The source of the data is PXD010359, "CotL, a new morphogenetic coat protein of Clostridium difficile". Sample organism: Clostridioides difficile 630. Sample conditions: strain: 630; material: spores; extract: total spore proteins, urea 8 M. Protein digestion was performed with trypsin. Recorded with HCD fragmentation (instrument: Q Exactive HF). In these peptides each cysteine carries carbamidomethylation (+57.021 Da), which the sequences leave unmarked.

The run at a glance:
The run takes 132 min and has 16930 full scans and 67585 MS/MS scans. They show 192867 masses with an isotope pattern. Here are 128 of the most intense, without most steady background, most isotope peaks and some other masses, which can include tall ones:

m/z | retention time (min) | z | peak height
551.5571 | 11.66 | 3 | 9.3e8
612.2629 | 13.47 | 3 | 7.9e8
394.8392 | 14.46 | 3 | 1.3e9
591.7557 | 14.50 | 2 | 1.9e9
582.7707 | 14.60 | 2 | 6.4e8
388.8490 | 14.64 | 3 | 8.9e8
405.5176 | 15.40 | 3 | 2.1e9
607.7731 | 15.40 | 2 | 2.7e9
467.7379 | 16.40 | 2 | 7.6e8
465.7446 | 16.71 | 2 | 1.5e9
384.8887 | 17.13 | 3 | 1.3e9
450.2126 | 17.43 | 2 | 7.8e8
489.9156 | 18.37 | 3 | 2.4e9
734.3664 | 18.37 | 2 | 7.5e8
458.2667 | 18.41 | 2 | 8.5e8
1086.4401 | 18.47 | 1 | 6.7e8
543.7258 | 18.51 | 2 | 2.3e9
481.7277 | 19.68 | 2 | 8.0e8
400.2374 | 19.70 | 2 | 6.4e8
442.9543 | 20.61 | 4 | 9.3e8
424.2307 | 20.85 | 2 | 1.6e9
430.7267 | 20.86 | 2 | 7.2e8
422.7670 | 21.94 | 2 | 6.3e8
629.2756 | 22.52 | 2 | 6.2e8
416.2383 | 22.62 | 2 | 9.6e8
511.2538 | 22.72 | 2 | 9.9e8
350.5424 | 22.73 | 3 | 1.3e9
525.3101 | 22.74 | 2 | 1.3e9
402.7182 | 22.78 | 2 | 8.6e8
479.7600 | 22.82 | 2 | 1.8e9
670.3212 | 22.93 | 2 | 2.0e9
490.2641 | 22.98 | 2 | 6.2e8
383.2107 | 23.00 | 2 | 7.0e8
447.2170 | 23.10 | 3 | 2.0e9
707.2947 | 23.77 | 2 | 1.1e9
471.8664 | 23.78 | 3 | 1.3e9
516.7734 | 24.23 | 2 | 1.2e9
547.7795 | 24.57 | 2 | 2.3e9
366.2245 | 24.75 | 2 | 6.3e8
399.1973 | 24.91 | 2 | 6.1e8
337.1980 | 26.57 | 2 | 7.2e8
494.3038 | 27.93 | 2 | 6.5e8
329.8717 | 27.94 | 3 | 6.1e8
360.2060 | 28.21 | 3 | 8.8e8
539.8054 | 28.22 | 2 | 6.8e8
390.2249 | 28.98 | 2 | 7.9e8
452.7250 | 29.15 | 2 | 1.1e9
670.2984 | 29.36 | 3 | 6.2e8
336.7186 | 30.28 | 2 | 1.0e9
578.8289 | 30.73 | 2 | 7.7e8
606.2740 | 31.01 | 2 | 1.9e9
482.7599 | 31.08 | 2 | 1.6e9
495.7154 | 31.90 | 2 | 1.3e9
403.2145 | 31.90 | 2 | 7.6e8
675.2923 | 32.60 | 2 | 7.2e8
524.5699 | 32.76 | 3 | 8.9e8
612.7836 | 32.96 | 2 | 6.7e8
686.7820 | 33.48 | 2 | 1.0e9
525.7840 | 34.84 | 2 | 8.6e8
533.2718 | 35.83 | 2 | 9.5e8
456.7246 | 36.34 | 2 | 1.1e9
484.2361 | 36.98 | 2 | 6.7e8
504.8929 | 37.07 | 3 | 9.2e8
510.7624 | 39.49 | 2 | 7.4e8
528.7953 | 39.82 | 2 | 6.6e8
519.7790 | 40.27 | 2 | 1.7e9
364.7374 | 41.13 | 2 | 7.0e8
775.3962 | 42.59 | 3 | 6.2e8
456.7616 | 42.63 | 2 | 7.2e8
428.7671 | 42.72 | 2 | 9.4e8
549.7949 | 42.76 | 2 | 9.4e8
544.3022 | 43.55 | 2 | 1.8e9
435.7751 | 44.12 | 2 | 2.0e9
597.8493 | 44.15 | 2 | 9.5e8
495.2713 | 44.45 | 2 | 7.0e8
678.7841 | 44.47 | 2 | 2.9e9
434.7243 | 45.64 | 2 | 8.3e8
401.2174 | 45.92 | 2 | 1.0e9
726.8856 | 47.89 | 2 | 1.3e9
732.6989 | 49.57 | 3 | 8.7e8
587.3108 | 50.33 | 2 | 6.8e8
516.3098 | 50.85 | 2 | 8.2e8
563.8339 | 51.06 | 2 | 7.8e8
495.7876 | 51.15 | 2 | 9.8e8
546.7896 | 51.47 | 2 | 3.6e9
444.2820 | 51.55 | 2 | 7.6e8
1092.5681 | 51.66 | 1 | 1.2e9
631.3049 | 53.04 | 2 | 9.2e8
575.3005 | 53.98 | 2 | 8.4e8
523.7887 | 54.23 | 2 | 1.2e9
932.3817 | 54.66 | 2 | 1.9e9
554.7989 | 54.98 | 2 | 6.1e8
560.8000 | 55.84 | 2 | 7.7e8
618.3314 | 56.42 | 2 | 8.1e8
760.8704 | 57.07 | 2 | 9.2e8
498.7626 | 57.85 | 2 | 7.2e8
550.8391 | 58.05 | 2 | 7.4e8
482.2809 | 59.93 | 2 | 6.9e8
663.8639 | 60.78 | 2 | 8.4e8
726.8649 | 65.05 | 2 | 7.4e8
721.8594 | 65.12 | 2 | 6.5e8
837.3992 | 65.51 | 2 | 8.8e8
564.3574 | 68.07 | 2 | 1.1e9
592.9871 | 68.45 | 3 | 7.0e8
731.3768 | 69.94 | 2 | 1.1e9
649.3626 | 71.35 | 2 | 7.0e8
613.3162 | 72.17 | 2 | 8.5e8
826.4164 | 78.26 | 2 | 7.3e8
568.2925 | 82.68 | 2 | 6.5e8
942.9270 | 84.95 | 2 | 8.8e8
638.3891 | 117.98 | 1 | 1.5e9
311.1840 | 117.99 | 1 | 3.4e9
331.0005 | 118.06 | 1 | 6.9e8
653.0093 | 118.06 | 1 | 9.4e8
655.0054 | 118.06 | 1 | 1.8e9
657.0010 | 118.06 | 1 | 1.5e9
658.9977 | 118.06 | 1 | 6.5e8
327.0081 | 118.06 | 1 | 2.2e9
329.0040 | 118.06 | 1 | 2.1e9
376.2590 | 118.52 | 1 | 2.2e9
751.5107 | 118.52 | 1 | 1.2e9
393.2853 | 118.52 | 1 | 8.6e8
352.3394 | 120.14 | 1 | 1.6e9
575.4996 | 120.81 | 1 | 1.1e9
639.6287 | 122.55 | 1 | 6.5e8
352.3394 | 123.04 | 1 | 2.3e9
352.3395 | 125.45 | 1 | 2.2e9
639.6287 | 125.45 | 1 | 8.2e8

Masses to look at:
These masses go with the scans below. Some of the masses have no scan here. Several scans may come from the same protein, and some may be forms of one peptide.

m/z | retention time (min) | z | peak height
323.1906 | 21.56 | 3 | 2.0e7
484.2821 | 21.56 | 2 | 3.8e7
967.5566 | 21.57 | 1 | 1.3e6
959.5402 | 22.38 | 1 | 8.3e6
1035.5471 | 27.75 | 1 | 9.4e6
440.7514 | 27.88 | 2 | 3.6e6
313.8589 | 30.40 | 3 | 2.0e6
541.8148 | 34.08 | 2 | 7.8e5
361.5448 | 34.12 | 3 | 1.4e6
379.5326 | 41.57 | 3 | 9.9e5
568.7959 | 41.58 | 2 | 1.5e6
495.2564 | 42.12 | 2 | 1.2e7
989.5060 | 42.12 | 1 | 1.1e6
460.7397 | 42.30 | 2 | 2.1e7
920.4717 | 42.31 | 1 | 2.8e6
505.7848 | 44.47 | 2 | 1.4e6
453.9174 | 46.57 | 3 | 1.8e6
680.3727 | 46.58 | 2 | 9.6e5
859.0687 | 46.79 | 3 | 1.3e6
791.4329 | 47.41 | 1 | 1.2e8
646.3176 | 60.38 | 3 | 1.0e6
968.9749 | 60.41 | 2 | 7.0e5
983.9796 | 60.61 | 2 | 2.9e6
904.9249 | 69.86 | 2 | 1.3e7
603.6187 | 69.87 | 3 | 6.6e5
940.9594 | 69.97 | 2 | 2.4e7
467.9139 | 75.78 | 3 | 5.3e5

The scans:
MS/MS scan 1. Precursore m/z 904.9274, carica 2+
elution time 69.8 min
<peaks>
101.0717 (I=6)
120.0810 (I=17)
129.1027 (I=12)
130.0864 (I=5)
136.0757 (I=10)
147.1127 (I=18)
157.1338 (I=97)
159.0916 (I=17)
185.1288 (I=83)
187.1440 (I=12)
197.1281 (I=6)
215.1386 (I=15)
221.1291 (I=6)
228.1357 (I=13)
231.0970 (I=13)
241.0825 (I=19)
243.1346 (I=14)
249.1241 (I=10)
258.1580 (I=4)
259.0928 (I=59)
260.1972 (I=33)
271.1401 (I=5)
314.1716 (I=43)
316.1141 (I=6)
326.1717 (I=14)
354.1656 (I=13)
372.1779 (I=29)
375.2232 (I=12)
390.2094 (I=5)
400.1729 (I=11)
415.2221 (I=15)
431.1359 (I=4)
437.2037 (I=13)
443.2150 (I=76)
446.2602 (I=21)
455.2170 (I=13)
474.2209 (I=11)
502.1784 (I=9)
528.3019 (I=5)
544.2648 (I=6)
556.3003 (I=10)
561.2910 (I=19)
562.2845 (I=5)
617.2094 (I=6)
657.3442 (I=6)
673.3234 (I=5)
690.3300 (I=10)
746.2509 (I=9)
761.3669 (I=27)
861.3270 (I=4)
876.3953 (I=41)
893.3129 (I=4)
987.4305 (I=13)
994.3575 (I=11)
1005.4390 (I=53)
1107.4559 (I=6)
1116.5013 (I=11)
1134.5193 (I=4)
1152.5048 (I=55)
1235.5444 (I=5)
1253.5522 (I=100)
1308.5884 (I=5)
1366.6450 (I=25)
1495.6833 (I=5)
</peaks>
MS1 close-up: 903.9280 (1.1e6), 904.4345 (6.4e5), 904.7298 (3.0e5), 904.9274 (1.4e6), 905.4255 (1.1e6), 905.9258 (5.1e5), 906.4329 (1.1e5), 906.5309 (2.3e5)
ID: AIEEITFEDAEDADIK [0.99]
Explained peaks: immonium F at 120.0810, y1-H2O at 129.1027, y1-NH3 at 130.0864, y1 at 147.1127, a2 at 157.1338, b2 at 185.1288, int. IT-CO at 187.1440, int. IT-H2O at 197.1281, int. IT at 215.1386, int. TF-CO at 221.1291, int. EE-CO at 231.0970, int. EE-H2O at 241.0825, int. IE at 243.1346, int. TF at 249.1241, int. EE at 259.0928, y2 at 260.1972, b3 at 314.1716, int. EDA at 316.1141, int. IEE-H2O at 354.1656, int. IEE at 372.1779, y3 at 375.2232, a4 at 415.2221, b4 at 443.2150, y4 at 446.2602, a5 at 528.3019, y5-NH3 at 544.2648, b5 at 556.3003, y5 at 561.2910, b6 at 657.3442, y6 at 690.3300, y7 at 761.3669, y8 at 876.3953, y9-H2O at 987.4305, y9 at 1005.4390, y10 at 1152.5048, y11-H2O at 1235.5444, y11 at 1253.5522, y12 at 1366.6450, y13 at 1495.6833

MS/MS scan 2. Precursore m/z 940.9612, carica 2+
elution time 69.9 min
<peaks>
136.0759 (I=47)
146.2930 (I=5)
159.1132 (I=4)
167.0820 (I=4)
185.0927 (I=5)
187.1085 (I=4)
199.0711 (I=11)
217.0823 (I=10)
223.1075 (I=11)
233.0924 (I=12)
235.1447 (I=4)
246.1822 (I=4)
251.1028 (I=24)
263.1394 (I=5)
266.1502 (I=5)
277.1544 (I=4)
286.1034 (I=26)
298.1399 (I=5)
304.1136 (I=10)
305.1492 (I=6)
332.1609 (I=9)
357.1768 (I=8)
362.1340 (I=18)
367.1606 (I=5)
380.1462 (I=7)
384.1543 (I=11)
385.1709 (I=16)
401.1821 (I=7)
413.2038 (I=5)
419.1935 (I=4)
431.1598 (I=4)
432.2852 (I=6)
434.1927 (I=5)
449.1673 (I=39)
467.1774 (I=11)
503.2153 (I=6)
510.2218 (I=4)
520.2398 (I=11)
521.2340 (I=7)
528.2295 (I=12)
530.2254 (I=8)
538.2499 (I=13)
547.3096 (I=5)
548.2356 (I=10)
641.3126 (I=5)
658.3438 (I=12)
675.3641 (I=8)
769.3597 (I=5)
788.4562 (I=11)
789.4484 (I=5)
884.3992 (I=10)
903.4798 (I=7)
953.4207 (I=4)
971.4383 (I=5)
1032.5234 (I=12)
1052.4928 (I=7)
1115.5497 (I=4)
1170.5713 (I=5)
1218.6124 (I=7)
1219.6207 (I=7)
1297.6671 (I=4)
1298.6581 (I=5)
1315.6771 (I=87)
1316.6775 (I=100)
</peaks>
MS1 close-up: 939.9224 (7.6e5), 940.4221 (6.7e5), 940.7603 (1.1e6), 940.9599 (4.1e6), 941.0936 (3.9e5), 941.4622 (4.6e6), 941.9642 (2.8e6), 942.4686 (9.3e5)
ID: YSESVPSVEDIQDSVVK [0.99]
Explained peaks: immonium Y at 136.0759, int. SV-CO at 159.1132, int. PS-H2O at 167.0820, int. PS at 185.0927, int. SV at 187.1085, int. SE-H2O at 199.0711, int. SE at 217.0823, a2 at 223.1075, b2-H2O at 233.0924, y2 at 246.1822, b2 at 251.1028, int. SES-H2O at 286.1034, int. SES at 304.1136, int. DIQ at 357.1768, b3-H2O at 362.1340, b3 at 380.1462, int. ESVP at 413.2038, y4 at 432.2852, b4-H2O at 449.1673, b4 at 467.1774, int. PSVED at 528.2295, y5 at 547.3096, b5-H2O at 548.2356, int. PSVEDI at 641.3126, y12^2 at 658.3438, y6 at 675.3641, y7 at 788.4562, y8 at 903.4798, y9 at 1032.5234, y11 at 1218.6124, y11+i at 1219.6207, y12-H2O at 1297.6671, y12-NH3 at 1298.6581, y12 at 1315.6771, y12+i at 1316.6775

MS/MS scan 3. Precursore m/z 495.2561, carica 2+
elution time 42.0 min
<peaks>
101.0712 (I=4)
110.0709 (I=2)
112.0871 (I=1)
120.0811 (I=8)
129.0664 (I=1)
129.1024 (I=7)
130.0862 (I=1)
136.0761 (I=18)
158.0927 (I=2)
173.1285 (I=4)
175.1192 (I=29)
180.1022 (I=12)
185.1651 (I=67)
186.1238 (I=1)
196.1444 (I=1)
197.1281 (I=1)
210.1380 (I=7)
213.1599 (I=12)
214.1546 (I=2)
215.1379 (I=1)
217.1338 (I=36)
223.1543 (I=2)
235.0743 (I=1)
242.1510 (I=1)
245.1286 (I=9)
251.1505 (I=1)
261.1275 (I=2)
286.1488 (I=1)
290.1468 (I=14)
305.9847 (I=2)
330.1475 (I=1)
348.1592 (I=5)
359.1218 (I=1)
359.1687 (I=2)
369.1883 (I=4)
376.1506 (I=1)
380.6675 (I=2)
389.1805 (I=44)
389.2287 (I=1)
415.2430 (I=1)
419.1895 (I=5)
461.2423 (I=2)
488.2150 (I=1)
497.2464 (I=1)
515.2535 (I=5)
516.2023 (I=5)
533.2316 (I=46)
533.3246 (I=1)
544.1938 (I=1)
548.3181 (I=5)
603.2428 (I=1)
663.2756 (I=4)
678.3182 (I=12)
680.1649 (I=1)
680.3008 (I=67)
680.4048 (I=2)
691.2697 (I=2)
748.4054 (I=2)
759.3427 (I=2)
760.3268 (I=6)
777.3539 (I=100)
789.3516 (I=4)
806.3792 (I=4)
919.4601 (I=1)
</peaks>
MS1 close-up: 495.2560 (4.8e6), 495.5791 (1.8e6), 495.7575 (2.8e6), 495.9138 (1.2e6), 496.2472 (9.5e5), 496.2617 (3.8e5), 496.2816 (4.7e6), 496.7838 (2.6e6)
ID: VIPFNEDR [0.99]
Explained peaks: immonium R-NH3 at 112.0871, immonium F at 120.0811, y1-NH3 at 158.0927, y1 at 175.1192, a2 at 185.1651, b2 at 213.1599, int. PF-CO at 217.1338, int. PF at 245.1286, y2 at 290.1468, int. NED at 359.1218, y6-NH3^2 at 380.6675, y6^2 at 389.1805, y3 at 419.1895, int. PFNE at 488.2150, y4-NH3 at 516.2023, y4 at 533.2316, int. PFNED at 603.2428, y5-NH3 at 663.2756, y5 at 680.3008, y6-H2O at 759.3427, y6-NH3 at 760.3268, y6 at 777.3539

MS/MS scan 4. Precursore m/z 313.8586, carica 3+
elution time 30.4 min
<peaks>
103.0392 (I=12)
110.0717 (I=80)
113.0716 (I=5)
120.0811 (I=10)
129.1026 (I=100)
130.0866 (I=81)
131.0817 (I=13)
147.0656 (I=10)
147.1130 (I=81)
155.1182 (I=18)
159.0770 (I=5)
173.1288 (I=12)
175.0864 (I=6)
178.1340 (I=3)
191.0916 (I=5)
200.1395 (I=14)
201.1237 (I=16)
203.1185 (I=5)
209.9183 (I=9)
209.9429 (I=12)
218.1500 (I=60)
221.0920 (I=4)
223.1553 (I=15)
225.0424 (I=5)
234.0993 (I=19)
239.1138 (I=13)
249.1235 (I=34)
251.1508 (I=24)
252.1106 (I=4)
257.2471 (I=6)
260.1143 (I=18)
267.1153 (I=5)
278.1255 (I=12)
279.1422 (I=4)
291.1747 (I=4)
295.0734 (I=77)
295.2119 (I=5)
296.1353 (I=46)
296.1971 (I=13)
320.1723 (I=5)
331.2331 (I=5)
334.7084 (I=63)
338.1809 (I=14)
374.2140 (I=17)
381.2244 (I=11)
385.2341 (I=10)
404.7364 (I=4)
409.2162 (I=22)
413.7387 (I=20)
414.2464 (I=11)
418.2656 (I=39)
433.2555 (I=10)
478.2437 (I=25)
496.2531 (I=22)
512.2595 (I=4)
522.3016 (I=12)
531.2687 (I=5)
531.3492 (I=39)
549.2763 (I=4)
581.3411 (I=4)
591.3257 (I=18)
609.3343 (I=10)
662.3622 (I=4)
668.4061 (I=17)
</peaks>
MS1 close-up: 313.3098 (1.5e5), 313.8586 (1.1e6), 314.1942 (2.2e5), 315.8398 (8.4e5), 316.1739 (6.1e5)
ID: LGTHLSIAK [0.99]
Explained peaks: immonium H at 110.0717, y1-H2O at 129.1026, y1-NH3 at 130.0866, int. GT-CO at 131.0817, y1 at 147.1130, int. GT at 159.0770, y2-H2O at 200.1395, y2-NH3 at 201.1237, y2 at 218.1500, int. HL-CO at 223.1553, int. TH at 239.1138, int. HL at 251.1508, int. GTH-H2O at 278.1255, int. GTH at 296.1353, int. HLS-H2O at 320.1723, y3 at 331.2331, y6^2 at 334.7084, int. HLS at 338.1809, a4 at 381.2244, y7^2 at 385.2341, y8-H2O^2 at 404.7364, b4 at 409.2162, y8^2 at 413.7387, y4 at 418.2656, b5 at 522.3016, y5 at 531.3492, a6 at 581.3411, b6-H2O at 591.3257, b6 at 609.3343, y6 at 668.4061

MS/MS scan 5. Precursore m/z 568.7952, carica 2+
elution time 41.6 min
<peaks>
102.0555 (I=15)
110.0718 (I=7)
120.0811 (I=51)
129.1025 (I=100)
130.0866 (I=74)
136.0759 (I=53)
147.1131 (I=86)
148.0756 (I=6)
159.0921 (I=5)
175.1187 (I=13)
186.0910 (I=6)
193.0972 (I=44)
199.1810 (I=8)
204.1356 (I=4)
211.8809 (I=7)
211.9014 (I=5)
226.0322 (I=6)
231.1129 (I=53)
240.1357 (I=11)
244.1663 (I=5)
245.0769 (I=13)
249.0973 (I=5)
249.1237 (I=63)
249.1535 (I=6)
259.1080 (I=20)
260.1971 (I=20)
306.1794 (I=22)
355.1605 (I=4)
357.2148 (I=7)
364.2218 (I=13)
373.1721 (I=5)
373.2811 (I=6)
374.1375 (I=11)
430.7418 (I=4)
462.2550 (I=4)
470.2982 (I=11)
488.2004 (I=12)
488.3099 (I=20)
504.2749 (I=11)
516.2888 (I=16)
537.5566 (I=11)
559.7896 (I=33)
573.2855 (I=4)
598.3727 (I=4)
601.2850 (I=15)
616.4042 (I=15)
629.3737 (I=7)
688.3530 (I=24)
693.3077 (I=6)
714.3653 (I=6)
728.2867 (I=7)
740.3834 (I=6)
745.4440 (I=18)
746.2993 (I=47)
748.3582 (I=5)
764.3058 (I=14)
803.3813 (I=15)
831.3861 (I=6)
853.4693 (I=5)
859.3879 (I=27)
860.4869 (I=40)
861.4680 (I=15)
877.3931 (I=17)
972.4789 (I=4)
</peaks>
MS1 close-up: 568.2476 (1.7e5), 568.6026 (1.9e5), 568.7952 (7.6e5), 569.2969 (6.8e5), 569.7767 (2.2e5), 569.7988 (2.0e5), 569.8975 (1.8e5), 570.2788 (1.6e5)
ID: EFDEKDIIK [0.99]
Explained peaks: a1 at 102.0555, immonium F at 120.0811, y1-H2O at 129.1025, y1-NH3 at 130.0866, y1 at 147.1131, int. DE at 245.0769, a2 at 249.1237, b2-H2O at 259.1080, y2 at 260.1971, int. DEK-H2O at 355.1605, int. KDI at 357.2148, y6-H2O^2 at 364.2218, int. DEK at 373.1721, y3 at 373.2811, b3-H2O at 374.1375, y7^2 at 430.7418, y4-H2O at 470.2982, int. DEKD at 488.2004, y4 at 488.3099, y8^2 at 504.2749, precursor-H2O^2 at 559.7896, y5 at 616.4042, y6 at 745.4440, b6-H2O at 746.2993, b6 at 764.3058, b7-H2O at 859.3879, y7 at 860.4869, b7 at 877.3931, b8-H2O at 972.4789

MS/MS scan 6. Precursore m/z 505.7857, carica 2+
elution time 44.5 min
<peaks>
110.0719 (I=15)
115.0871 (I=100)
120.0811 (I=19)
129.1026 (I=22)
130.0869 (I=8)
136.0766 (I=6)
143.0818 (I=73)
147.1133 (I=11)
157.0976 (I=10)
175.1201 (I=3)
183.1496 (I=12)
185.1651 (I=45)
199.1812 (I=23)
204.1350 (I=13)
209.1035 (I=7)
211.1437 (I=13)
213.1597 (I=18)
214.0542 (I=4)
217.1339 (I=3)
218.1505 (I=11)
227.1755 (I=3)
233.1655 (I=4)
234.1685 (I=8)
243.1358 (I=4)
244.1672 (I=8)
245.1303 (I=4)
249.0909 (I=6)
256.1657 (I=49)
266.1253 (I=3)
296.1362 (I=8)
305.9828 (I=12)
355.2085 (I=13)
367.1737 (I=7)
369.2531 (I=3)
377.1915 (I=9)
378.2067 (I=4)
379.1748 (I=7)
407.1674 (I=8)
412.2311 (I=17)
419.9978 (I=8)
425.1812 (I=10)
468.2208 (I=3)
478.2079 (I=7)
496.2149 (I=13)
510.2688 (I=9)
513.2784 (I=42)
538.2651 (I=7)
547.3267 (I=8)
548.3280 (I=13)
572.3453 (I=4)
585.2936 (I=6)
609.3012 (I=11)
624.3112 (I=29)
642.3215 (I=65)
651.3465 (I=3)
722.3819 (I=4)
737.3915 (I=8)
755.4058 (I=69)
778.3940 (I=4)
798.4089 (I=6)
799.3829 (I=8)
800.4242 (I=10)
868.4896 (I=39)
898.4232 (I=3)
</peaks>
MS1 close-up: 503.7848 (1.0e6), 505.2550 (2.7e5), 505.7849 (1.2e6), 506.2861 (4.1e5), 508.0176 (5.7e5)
ID: [+43.0058]-VLIETGHAK [0.85]
Explained peaks: immonium H at 110.0719, a1 at 115.0871, y1-H2O at 129.1026, y1-NH3 at 130.0869, b1 at 143.0818, y1 at 147.1133, int. LI-CO at 199.1812, int. HA at 209.1035, y2 at 218.1505, int. LI at 227.1755, int. IE at 243.1358, b2 at 256.1657, int. GHA at 266.1253, int. TGH at 296.1362, y3 at 355.2085, int. TGHA at 367.1737, b3 at 369.2531, y7^2 at 378.2067, y4 at 412.2311, int. ETGH at 425.1812, y5 at 513.2784, y6-H2O at 624.3112, y6 at 642.3215, y7-H2O at 737.3915, y7 at 755.4058, y8 at 868.4896

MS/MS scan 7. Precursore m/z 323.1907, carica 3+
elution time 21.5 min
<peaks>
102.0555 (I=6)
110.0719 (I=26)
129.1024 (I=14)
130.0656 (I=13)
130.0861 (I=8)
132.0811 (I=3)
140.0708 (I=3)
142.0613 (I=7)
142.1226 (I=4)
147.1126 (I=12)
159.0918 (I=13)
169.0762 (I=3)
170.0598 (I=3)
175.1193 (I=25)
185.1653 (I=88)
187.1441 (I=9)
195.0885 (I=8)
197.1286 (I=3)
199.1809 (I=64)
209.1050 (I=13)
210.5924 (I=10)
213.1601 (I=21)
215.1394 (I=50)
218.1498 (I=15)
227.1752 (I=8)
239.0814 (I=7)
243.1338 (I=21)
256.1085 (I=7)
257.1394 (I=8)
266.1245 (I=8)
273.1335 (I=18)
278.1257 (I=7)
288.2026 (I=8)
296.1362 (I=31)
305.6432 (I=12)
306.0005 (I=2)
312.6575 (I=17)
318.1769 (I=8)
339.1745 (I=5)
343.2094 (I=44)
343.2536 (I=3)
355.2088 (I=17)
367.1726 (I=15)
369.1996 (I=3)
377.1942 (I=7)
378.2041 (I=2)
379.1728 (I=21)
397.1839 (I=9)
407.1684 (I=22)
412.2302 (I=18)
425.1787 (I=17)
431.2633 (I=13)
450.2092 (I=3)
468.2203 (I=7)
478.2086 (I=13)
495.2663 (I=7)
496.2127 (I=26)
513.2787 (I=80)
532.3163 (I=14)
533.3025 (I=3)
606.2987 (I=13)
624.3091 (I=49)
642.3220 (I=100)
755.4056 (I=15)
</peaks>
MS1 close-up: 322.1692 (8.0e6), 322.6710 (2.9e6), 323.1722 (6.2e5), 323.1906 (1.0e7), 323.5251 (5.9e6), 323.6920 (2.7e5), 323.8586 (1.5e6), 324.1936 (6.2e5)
Relative to scan 6, the neutral mass is about 43.01 Da lighter. The peaks in common include that scan's y1, y2, y3, y4, y5, y6, y7 and y7^2. Shifted by that mass: that scan's b2 to 213.1601.
ID: VLIETGHAK [0.99]
Explained peaks: immonium E at 102.0555, immonium H at 110.0719, y1-H2O at 129.1024, y1-NH3 at 130.0861, y1 at 147.1126, a2 at 185.1653, int. GH at 195.0885, int. LI-CO at 199.1809, int. HA at 209.1050, b2 at 213.1601, int. IE-CO at 215.1394, y2 at 218.1498, int. LI at 227.1752, int. IE at 243.1338, y5^2 at 257.1394, int. GHA at 266.1245, int. TGH-H2O at 278.1257, int. TGH at 296.1362, y6-H2O^2 at 312.6575, y3 at 355.2088, int. TGHA at 367.1726, y7-H2O^2 at 369.1996, y7^2 at 378.2041, y4 at 412.2302, int. ETGH at 425.1787, y5-H2O at 495.2663, y5 at 513.2787, y6-H2O at 624.3091, y6 at 642.3220, y7 at 755.4056

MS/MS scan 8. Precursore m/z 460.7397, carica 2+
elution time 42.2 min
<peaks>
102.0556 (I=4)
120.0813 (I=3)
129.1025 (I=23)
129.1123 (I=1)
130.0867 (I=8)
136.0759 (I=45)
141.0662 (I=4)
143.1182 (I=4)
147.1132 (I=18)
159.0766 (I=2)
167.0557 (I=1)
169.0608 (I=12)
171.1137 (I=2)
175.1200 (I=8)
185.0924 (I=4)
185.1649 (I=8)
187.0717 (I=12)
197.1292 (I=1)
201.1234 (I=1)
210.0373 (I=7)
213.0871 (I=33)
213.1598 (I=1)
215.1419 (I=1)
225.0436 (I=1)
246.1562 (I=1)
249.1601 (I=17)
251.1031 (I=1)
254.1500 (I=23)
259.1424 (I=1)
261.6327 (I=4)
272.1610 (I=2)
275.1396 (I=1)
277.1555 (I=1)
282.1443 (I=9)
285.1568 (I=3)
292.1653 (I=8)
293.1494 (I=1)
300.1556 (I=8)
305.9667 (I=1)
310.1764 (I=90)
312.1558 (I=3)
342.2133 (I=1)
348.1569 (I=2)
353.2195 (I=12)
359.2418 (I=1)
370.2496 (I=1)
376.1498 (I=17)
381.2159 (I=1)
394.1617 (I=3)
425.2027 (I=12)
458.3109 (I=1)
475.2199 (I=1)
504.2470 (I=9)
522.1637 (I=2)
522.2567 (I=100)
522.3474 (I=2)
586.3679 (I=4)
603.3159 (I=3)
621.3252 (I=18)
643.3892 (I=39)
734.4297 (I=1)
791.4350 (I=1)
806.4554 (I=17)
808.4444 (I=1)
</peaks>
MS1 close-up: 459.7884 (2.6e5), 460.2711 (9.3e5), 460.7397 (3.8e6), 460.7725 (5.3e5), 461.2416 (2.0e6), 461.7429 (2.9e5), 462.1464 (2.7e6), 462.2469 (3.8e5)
ID: EGIVPDYK [0.99]
Explained peaks: a1 at 102.0556, y1-H2O at 129.1025, y1-NH3 at 130.0867, immonium Y at 136.0759, int. GI-CO at 143.1182, y1 at 147.1132, a2 at 159.0766, b2-H2O at 169.0608, int. GI at 171.1137, int. PD-CO at 185.0924, int. IV-CO at 185.1649, b2 at 187.0717, int. VP at 197.1292, int. PD at 213.0871, int. IV at 213.1598, y4^2 at 261.6327, a3 at 272.1610, b3-H2O at 282.1443, y2-H2O at 292.1653, y2-NH3 at 293.1494, b3 at 300.1556, y2 at 310.1764, int. VPD at 312.1558, int. PDY at 376.1498, b4-H2O at 381.2159, y3 at 425.2027, int. VPDY at 475.2199, y4-H2O at 504.2470, y4 at 522.2567, y5-H2O at 603.3159, y5 at 621.3252, y7 at 791.4350

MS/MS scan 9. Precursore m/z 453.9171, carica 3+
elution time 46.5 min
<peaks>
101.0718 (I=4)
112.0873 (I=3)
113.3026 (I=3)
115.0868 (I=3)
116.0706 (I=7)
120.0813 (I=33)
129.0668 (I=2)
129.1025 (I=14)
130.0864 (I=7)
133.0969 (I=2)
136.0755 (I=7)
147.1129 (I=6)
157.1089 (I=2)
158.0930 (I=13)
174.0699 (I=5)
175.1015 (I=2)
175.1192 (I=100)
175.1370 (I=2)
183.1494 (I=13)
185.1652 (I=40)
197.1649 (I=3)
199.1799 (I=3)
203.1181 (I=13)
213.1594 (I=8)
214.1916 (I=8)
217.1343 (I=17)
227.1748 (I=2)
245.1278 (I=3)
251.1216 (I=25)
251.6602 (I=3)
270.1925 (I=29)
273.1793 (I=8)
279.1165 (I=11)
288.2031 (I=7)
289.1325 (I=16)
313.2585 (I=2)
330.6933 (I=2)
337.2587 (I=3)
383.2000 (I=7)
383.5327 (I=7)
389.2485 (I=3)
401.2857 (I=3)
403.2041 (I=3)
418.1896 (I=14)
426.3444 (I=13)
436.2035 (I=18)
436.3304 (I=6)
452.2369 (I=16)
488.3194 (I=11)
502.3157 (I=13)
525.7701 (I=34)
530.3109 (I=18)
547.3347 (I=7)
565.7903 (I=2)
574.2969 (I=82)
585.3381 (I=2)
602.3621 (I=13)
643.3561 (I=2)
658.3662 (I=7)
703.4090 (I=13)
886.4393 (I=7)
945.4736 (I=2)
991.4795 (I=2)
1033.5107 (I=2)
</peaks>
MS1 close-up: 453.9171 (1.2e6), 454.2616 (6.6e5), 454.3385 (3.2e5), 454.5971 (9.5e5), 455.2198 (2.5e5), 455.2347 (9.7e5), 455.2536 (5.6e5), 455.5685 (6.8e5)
Compared with scan 3, the neutral mass is about 370.23 Da heavier. The peaks in common include scan 3's b2 and y1. Moved by the same mass, divided by the ion's charge: that scan's y6^2 to 574.2969 (y9^2 here).
ID: VIPFNEDRITR [0.99]
Explained peaks: immonium R-NH3 at 112.0873, immonium F at 120.0813, y1-H2O at 157.1089, y1-NH3 at 158.0930, y1 at 175.1192, a2 at 185.1652, b2 at 213.1594, int. PF-CO at 217.1343, int. PF at 245.1278, y4^2 at 273.1793, y5^2 at 330.6933, y9^3 at 383.2000, y9^3+i at 383.5327, y3 at 389.2485, y7^2 at 452.2369, y8^2 at 525.7701, y9^2 at 574.2969, y5-NH3 at 643.3561, y7-NH3 at 886.4393, y8-NH3 at 1033.5107
Further peaks fit a co-eluting peptide: RLPYQTNSILR (3+, m/z 454.26): b2 at 270.1925, y2 at 288.2031, y3 at 401.2857, y4 at 488.3194, b4 at 530.3109, y5 at 602.3621, b5 at 658.3662, y6 at 703.4090

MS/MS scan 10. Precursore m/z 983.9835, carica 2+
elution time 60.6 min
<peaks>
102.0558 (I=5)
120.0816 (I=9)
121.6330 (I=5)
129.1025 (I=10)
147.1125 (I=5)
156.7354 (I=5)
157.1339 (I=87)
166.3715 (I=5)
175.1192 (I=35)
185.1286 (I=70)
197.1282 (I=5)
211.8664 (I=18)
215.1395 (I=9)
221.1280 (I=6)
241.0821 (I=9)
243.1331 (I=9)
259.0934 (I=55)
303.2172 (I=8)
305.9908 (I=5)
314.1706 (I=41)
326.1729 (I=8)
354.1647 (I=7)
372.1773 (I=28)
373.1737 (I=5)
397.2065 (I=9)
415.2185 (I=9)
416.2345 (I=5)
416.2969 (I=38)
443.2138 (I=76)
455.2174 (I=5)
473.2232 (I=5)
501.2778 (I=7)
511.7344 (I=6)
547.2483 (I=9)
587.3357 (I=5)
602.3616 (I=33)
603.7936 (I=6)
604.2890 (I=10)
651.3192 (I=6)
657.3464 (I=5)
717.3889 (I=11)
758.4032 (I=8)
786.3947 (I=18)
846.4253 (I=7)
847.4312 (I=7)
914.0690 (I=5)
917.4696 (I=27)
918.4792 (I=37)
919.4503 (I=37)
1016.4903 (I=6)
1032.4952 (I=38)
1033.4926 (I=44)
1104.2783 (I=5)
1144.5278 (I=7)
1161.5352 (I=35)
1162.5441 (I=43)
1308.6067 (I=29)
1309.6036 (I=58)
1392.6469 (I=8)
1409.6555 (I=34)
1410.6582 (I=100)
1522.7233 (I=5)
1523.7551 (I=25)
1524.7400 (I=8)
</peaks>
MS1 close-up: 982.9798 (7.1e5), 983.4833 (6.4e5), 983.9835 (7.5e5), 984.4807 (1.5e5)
ID: AIEEITFEDAEDADIKR with an M+2 precursor [0.99]
Explained peaks: immonium E at 102.0558, immonium F at 120.0816, a2 at 157.1339, y1 at 175.1192, b2 at 185.1286, int. IT-H2O at 197.1282, int. IT at 215.1395, int. EE-H2O at 241.0821, int. IE at 243.1331, int. EE at 259.0934, y2 at 303.2172, b3 at 314.1706, int. IEE-H2O at 354.1647, int. IEE at 372.1773, a4 at 415.2185, y3 at 416.2969, b4 at 443.2138, int. EEIT at 473.2232, y5 at 602.3616, b6 at 657.3464, y6 at 717.3889, y7 at 846.4253, y7+i at 847.4312, y8 at 917.4696, y8+i at 918.4792, y9 at 1032.4952, y9+i at 1033.4926, y10 at 1161.5352, y10+i at 1162.5441, y11 at 1308.6067, y11+i at 1309.6036, y12 at 1409.6555, y12+i at 1410.6582

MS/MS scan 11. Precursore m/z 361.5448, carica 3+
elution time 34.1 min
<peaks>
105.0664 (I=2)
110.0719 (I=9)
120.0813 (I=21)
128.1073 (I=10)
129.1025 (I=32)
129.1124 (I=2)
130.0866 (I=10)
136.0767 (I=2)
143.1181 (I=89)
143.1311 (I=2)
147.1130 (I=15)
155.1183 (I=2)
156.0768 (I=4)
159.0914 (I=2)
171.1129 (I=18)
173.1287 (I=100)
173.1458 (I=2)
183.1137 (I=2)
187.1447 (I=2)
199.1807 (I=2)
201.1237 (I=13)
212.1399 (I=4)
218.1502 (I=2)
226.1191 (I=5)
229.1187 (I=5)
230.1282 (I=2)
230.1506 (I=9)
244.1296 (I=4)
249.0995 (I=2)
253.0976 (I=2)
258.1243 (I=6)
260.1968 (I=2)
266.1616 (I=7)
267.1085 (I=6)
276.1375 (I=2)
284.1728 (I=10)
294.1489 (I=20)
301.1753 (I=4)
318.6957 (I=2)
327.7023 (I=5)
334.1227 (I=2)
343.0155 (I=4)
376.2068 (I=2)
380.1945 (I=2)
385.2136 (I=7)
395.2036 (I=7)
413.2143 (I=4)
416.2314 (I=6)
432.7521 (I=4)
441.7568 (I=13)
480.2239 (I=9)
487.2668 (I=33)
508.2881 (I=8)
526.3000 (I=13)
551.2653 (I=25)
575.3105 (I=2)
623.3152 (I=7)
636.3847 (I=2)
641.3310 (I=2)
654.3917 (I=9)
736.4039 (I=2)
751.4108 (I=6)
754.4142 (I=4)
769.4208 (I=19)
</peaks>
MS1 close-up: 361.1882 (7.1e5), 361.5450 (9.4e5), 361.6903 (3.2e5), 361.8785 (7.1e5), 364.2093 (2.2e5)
ID: SIIDKIEHK [0.99]
Explained peaks: immonium H at 110.0719, y1-H2O at 129.1025, y1-NH3 at 130.0866, y1 at 147.1130, a2 at 173.1287, b2-H2O at 183.1137, b2 at 201.1237, int. ID at 229.1187, int. DK at 244.1296, int. EH-H2O at 249.0995, y2-H2O at 266.1616, int. EH at 267.1085, y2 at 284.1728, y5-H2O^2 at 318.6957, y5^2 at 327.7023, y6-H2O^2 at 376.2068, int. IEH at 380.1945, y6^2 at 385.2136, y3-H2O at 395.2036, y3 at 413.2143, y7-H2O^2 at 432.7521, y7^2 at 441.7568, y4-H2O at 508.2881, y4 at 526.3000, y5-H2O at 636.3847, y5 at 654.3917, y6-H2O at 751.4108, y6 at 769.4208

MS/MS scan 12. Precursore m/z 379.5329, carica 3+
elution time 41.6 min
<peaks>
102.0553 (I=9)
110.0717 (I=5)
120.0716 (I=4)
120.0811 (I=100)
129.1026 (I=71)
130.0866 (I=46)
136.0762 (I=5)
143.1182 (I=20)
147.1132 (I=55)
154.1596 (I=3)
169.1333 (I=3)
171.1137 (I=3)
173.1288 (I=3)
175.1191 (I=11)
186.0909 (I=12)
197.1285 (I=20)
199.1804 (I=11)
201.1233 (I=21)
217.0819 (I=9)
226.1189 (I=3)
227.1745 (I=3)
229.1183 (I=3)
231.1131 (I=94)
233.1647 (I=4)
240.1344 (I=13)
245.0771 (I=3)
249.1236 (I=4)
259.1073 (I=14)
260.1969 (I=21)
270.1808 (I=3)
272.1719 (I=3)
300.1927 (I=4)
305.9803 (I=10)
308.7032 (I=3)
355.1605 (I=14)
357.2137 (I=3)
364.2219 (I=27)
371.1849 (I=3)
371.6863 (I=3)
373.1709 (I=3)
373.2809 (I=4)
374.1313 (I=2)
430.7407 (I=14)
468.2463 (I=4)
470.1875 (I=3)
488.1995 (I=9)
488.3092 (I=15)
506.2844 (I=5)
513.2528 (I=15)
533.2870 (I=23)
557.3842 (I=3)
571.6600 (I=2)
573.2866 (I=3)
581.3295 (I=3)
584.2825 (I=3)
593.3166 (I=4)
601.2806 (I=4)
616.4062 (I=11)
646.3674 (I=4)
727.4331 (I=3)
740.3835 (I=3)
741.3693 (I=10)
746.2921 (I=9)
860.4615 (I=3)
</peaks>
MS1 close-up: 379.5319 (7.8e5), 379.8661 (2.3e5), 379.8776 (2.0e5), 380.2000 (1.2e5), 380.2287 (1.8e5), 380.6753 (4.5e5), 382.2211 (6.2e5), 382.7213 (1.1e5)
Same neutral mass as scan 5, in a different charge state and at about the same time. Shared peaks include that scan's y1, y2, y3, y4, y5 and y7^2.
ID: EFDEKDIIK [0.99]
Explained peaks: a1 at 102.0553, immonium F at 120.0811, y1-H2O at 129.1026, y1-NH3 at 130.0866, y1 at 147.1132, int. II-CO at 199.1804, int. DI-CO at 201.1233, int. DE-CO at 217.0819, int. II at 227.1745, int. DI at 229.1183, int. DE at 245.0771, a2 at 249.1236, b2-H2O at 259.1073, y2 at 260.1969, y5-NH3^2 at 300.1927, y5^2 at 308.7032, int. DEK-H2O at 355.1605, int. KDI at 357.2137, y6-H2O^2 at 364.2219, int. DEK at 373.1709, y3 at 373.2809, b3-H2O at 374.1313, y7^2 at 430.7407, int. DEKD at 488.1995, y4 at 488.3092, y5 at 616.4062, y6-H2O at 727.4331, b6-H2O at 746.2921

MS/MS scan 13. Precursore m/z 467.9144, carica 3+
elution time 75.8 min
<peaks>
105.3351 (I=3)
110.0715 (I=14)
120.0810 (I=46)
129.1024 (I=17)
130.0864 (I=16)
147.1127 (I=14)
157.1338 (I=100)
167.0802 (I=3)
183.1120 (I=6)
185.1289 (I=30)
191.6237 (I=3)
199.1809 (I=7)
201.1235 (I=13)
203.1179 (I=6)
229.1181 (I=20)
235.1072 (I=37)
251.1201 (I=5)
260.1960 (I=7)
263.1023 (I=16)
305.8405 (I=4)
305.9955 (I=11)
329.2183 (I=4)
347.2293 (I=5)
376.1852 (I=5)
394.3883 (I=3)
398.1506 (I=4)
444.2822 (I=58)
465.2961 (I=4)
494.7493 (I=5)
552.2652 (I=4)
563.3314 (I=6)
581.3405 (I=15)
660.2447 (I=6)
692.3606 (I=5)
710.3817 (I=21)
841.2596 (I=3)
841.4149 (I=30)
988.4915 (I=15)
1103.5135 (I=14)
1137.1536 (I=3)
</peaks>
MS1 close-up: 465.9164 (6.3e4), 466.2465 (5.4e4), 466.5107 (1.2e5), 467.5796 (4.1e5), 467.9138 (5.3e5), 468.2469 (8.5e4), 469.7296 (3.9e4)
ID: ALIDFMEHPSLK with an M+1 precursor [0.99]
Explained peaks: immonium H at 110.0715, immonium F at 120.0810, y1-H2O at 129.1024, y1-NH3 at 130.0864, y1 at 147.1127, a2 at 157.1338, int. SL-H2O at 183.1120, b2 at 185.1289, int. SL at 201.1235, int. ID at 229.1181, int. DF-CO at 235.1072, y2 at 260.1960, int. DF at 263.1023, y3-H2O at 329.2183, y3 at 347.2293, int. IDF at 376.1852, int. MEH at 398.1506, y4 at 444.2822, y8^2 at 494.7493, y9^2 at 552.2652, y5-H2O at 563.3314, y5 at 581.3405, y6 at 710.3817, y7 at 841.4149, y8 at 988.4915, y9 at 1103.5135

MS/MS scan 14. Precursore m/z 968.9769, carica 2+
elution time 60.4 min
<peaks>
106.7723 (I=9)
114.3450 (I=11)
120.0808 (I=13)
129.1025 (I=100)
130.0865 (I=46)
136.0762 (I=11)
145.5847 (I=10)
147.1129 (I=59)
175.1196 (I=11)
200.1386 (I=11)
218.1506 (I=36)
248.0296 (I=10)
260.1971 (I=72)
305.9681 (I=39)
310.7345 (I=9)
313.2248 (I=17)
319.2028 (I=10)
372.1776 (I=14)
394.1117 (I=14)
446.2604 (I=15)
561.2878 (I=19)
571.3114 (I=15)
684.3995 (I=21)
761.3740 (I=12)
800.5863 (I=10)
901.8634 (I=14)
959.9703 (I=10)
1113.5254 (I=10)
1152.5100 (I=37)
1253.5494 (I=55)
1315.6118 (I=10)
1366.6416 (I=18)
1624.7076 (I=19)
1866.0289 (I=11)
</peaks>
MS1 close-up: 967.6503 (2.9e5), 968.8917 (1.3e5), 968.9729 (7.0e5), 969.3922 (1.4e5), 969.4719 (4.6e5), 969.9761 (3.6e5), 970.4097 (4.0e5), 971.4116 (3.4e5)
Compared with scan 1, the neutral mass is about 128.10 Da heavier. The peaks in common include scan 1's y1, y2, y4, y5, y7, y10, y11 and y12. Shifted by that mass: scan 1's b2 to 313.2248 (b3 here), b4 to 571.3114 (b5 here), b5 to 684.3995 (b6 here).
ID: KAIEEITFEDAEDADIK [0.99]
Explained peaks: immonium F at 120.0808, y1-H2O at 129.1025, y1-NH3 at 130.0865, y1 at 147.1129, b2 at 200.1386, y2 at 260.1971, b3 at 313.2248, int. IEE at 372.1776, y4 at 446.2604, y5 at 561.2878, b5 at 571.3114, b6 at 684.3995, y7 at 761.3740, precursor-H2O^2 at 959.9703, y10 at 1152.5100, y11 at 1253.5494, y12 at 1366.6416, y14 at 1624.7076

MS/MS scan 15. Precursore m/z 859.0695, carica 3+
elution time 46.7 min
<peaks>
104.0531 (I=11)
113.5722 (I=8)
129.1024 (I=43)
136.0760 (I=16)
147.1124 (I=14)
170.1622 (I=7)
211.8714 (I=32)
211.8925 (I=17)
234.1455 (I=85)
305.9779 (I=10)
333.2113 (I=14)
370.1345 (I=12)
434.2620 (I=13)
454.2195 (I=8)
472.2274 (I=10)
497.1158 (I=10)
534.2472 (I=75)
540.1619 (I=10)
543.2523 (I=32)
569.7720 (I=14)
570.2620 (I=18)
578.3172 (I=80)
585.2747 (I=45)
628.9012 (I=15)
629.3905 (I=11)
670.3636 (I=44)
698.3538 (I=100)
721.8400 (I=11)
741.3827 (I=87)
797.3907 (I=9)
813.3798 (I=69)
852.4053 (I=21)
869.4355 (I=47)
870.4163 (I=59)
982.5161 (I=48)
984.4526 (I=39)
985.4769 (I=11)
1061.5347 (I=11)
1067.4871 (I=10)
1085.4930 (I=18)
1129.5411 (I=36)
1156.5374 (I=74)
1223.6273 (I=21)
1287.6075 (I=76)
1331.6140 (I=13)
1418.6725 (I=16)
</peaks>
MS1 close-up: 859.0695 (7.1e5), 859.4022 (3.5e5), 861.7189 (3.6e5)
ID: RENANIN[+0.9840]GNTAMGTM[+15.9949]LQYGSTVSK with an M+1 precursor [0.90]
Explained peaks: immonium M at 104.0531, y1-H2O at 129.1024, immonium Y at 136.0760, y1 at 147.1124, y2 at 234.1455, y3 at 333.2113, y4 at 434.2620, b10-H2O^2 at 534.2472, b10^2 at 543.2523, b11-H2O^2 at 569.7720, b11-NH3^2 at 570.2620, y6 at 578.3172, b5 at 585.2747, a6 at 670.3636, b6 at 698.3538, y7 at 741.3827, b7 at 813.3798, b8-H2O at 852.4053, y8 at 869.4355, b8 at 870.4163, y9 at 982.5161, b9 at 984.4526, b10-H2O at 1067.4871, b10 at 1085.4930, y10 at 1129.5411, b11 at 1156.5374, y12-CH4SO at 1223.6273, y12 at 1287.6075, y13 at 1418.6725

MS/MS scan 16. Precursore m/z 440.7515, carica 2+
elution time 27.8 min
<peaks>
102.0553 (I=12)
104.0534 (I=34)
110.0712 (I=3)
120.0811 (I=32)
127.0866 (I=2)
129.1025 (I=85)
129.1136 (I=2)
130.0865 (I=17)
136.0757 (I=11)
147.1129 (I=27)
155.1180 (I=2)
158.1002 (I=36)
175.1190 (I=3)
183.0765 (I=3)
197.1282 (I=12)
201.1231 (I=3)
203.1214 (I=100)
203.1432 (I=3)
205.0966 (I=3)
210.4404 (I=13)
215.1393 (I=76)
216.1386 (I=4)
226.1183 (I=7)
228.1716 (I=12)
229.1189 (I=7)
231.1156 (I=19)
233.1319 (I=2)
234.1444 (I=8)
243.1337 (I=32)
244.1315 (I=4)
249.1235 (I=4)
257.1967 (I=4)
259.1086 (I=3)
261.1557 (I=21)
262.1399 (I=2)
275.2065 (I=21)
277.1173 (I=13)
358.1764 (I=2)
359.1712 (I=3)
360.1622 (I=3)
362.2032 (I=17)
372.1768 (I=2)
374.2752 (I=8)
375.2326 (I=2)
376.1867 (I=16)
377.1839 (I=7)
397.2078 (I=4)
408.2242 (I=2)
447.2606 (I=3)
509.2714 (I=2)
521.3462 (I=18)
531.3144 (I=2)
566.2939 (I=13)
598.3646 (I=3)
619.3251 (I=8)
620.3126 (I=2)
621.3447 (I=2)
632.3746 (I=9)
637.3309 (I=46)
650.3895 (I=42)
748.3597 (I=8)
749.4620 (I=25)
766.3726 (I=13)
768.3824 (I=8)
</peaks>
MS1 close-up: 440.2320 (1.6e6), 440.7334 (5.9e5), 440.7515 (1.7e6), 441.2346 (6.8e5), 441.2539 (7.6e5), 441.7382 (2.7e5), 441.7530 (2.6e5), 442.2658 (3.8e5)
ID: MVEFVKK [0.99]
Explained peaks: immonium E at 102.0553, immonium M at 104.0534, immonium F at 120.0811, y1-H2O at 129.1025, y1-NH3 at 130.0865, y1 at 147.1129, a2 at 203.1214, b2 at 231.1156, y2-H2O at 257.1967, y2 at 275.2065, int. VEF-H2O at 358.1764, b3 at 360.1622, y3 at 374.2752, y6^2 at 375.2326, int. VEF at 376.1867, y4 at 521.3462, y5-H2O at 632.3746, y5 at 650.3895, y6 at 749.4620

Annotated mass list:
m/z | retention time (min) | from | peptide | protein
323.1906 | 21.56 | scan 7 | VLIETGHAK | nrdD
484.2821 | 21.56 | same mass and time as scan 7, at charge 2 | VLIETGHAK | nrdD
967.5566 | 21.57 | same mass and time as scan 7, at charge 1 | VLIETGHAK | nrdD
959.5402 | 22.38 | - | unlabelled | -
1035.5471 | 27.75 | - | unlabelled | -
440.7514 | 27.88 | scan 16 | MVEFVKK | nrdD
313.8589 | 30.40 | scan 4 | LGTHLSIAK | nfo
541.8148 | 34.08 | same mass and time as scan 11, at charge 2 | SIIDKIEHK | nfo
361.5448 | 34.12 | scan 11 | SIIDKIEHK | nfo
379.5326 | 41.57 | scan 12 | EFDEKDIIK | nfo
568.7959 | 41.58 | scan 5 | EFDEKDIIK | nfo
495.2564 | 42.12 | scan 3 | VIPFNEDR | nrdD
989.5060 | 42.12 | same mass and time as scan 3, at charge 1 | VIPFNEDR | nrdD
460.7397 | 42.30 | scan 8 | EGIVPDYK | nrdD
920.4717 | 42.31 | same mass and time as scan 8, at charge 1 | EGIVPDYK | nrdD
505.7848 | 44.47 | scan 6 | [+43.0058]-VLIETGHAK | nrdD
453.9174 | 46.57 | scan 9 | VIPFNEDRITR | nrdD
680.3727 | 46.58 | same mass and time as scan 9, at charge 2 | VIPFNEDRITR | nrdD
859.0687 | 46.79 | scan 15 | RENANIN[+0.9840]GNTAMGTM[+15.9949]LQYGSTVSK with an M+1 precursor | nrdD
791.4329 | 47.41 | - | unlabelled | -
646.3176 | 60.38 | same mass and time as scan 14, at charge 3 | KAIEEITFEDAEDADIK | nrdD
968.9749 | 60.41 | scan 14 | KAIEEITFEDAEDADIK | nrdD
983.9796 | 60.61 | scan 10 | AIEEITFEDAEDADIKR with an M+2 precursor | nrdD
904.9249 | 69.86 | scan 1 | AIEEITFEDAEDADIK | nrdD
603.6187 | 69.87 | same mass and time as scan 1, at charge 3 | AIEEITFEDAEDADIK | nrdD
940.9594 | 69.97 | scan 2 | YSESVPSVEDIQDSVVK | nrdD
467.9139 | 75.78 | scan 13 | ALIDFMEHPSLK with an M+1 precursor | nfo

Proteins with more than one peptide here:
- Scans 1, 2, 3, 6, 7, 8, 9, 10, 14, 15 and 16: 10 peptides of Anaerobic ribonucleoside triphosphate reductase (nrdD, Q18CJ6). These scans cover residues 1-7, 12-22, 35-42, 59-84 and 108-148 of its 783 residues.
- Scans 4, 5, 11, 12 and 13: 4 peptides of Probable endonuclease 4 (nfo, Q189A4). These scans cover residues 4-12, 43-51, 160-168 and 238-249 of its 278 residues.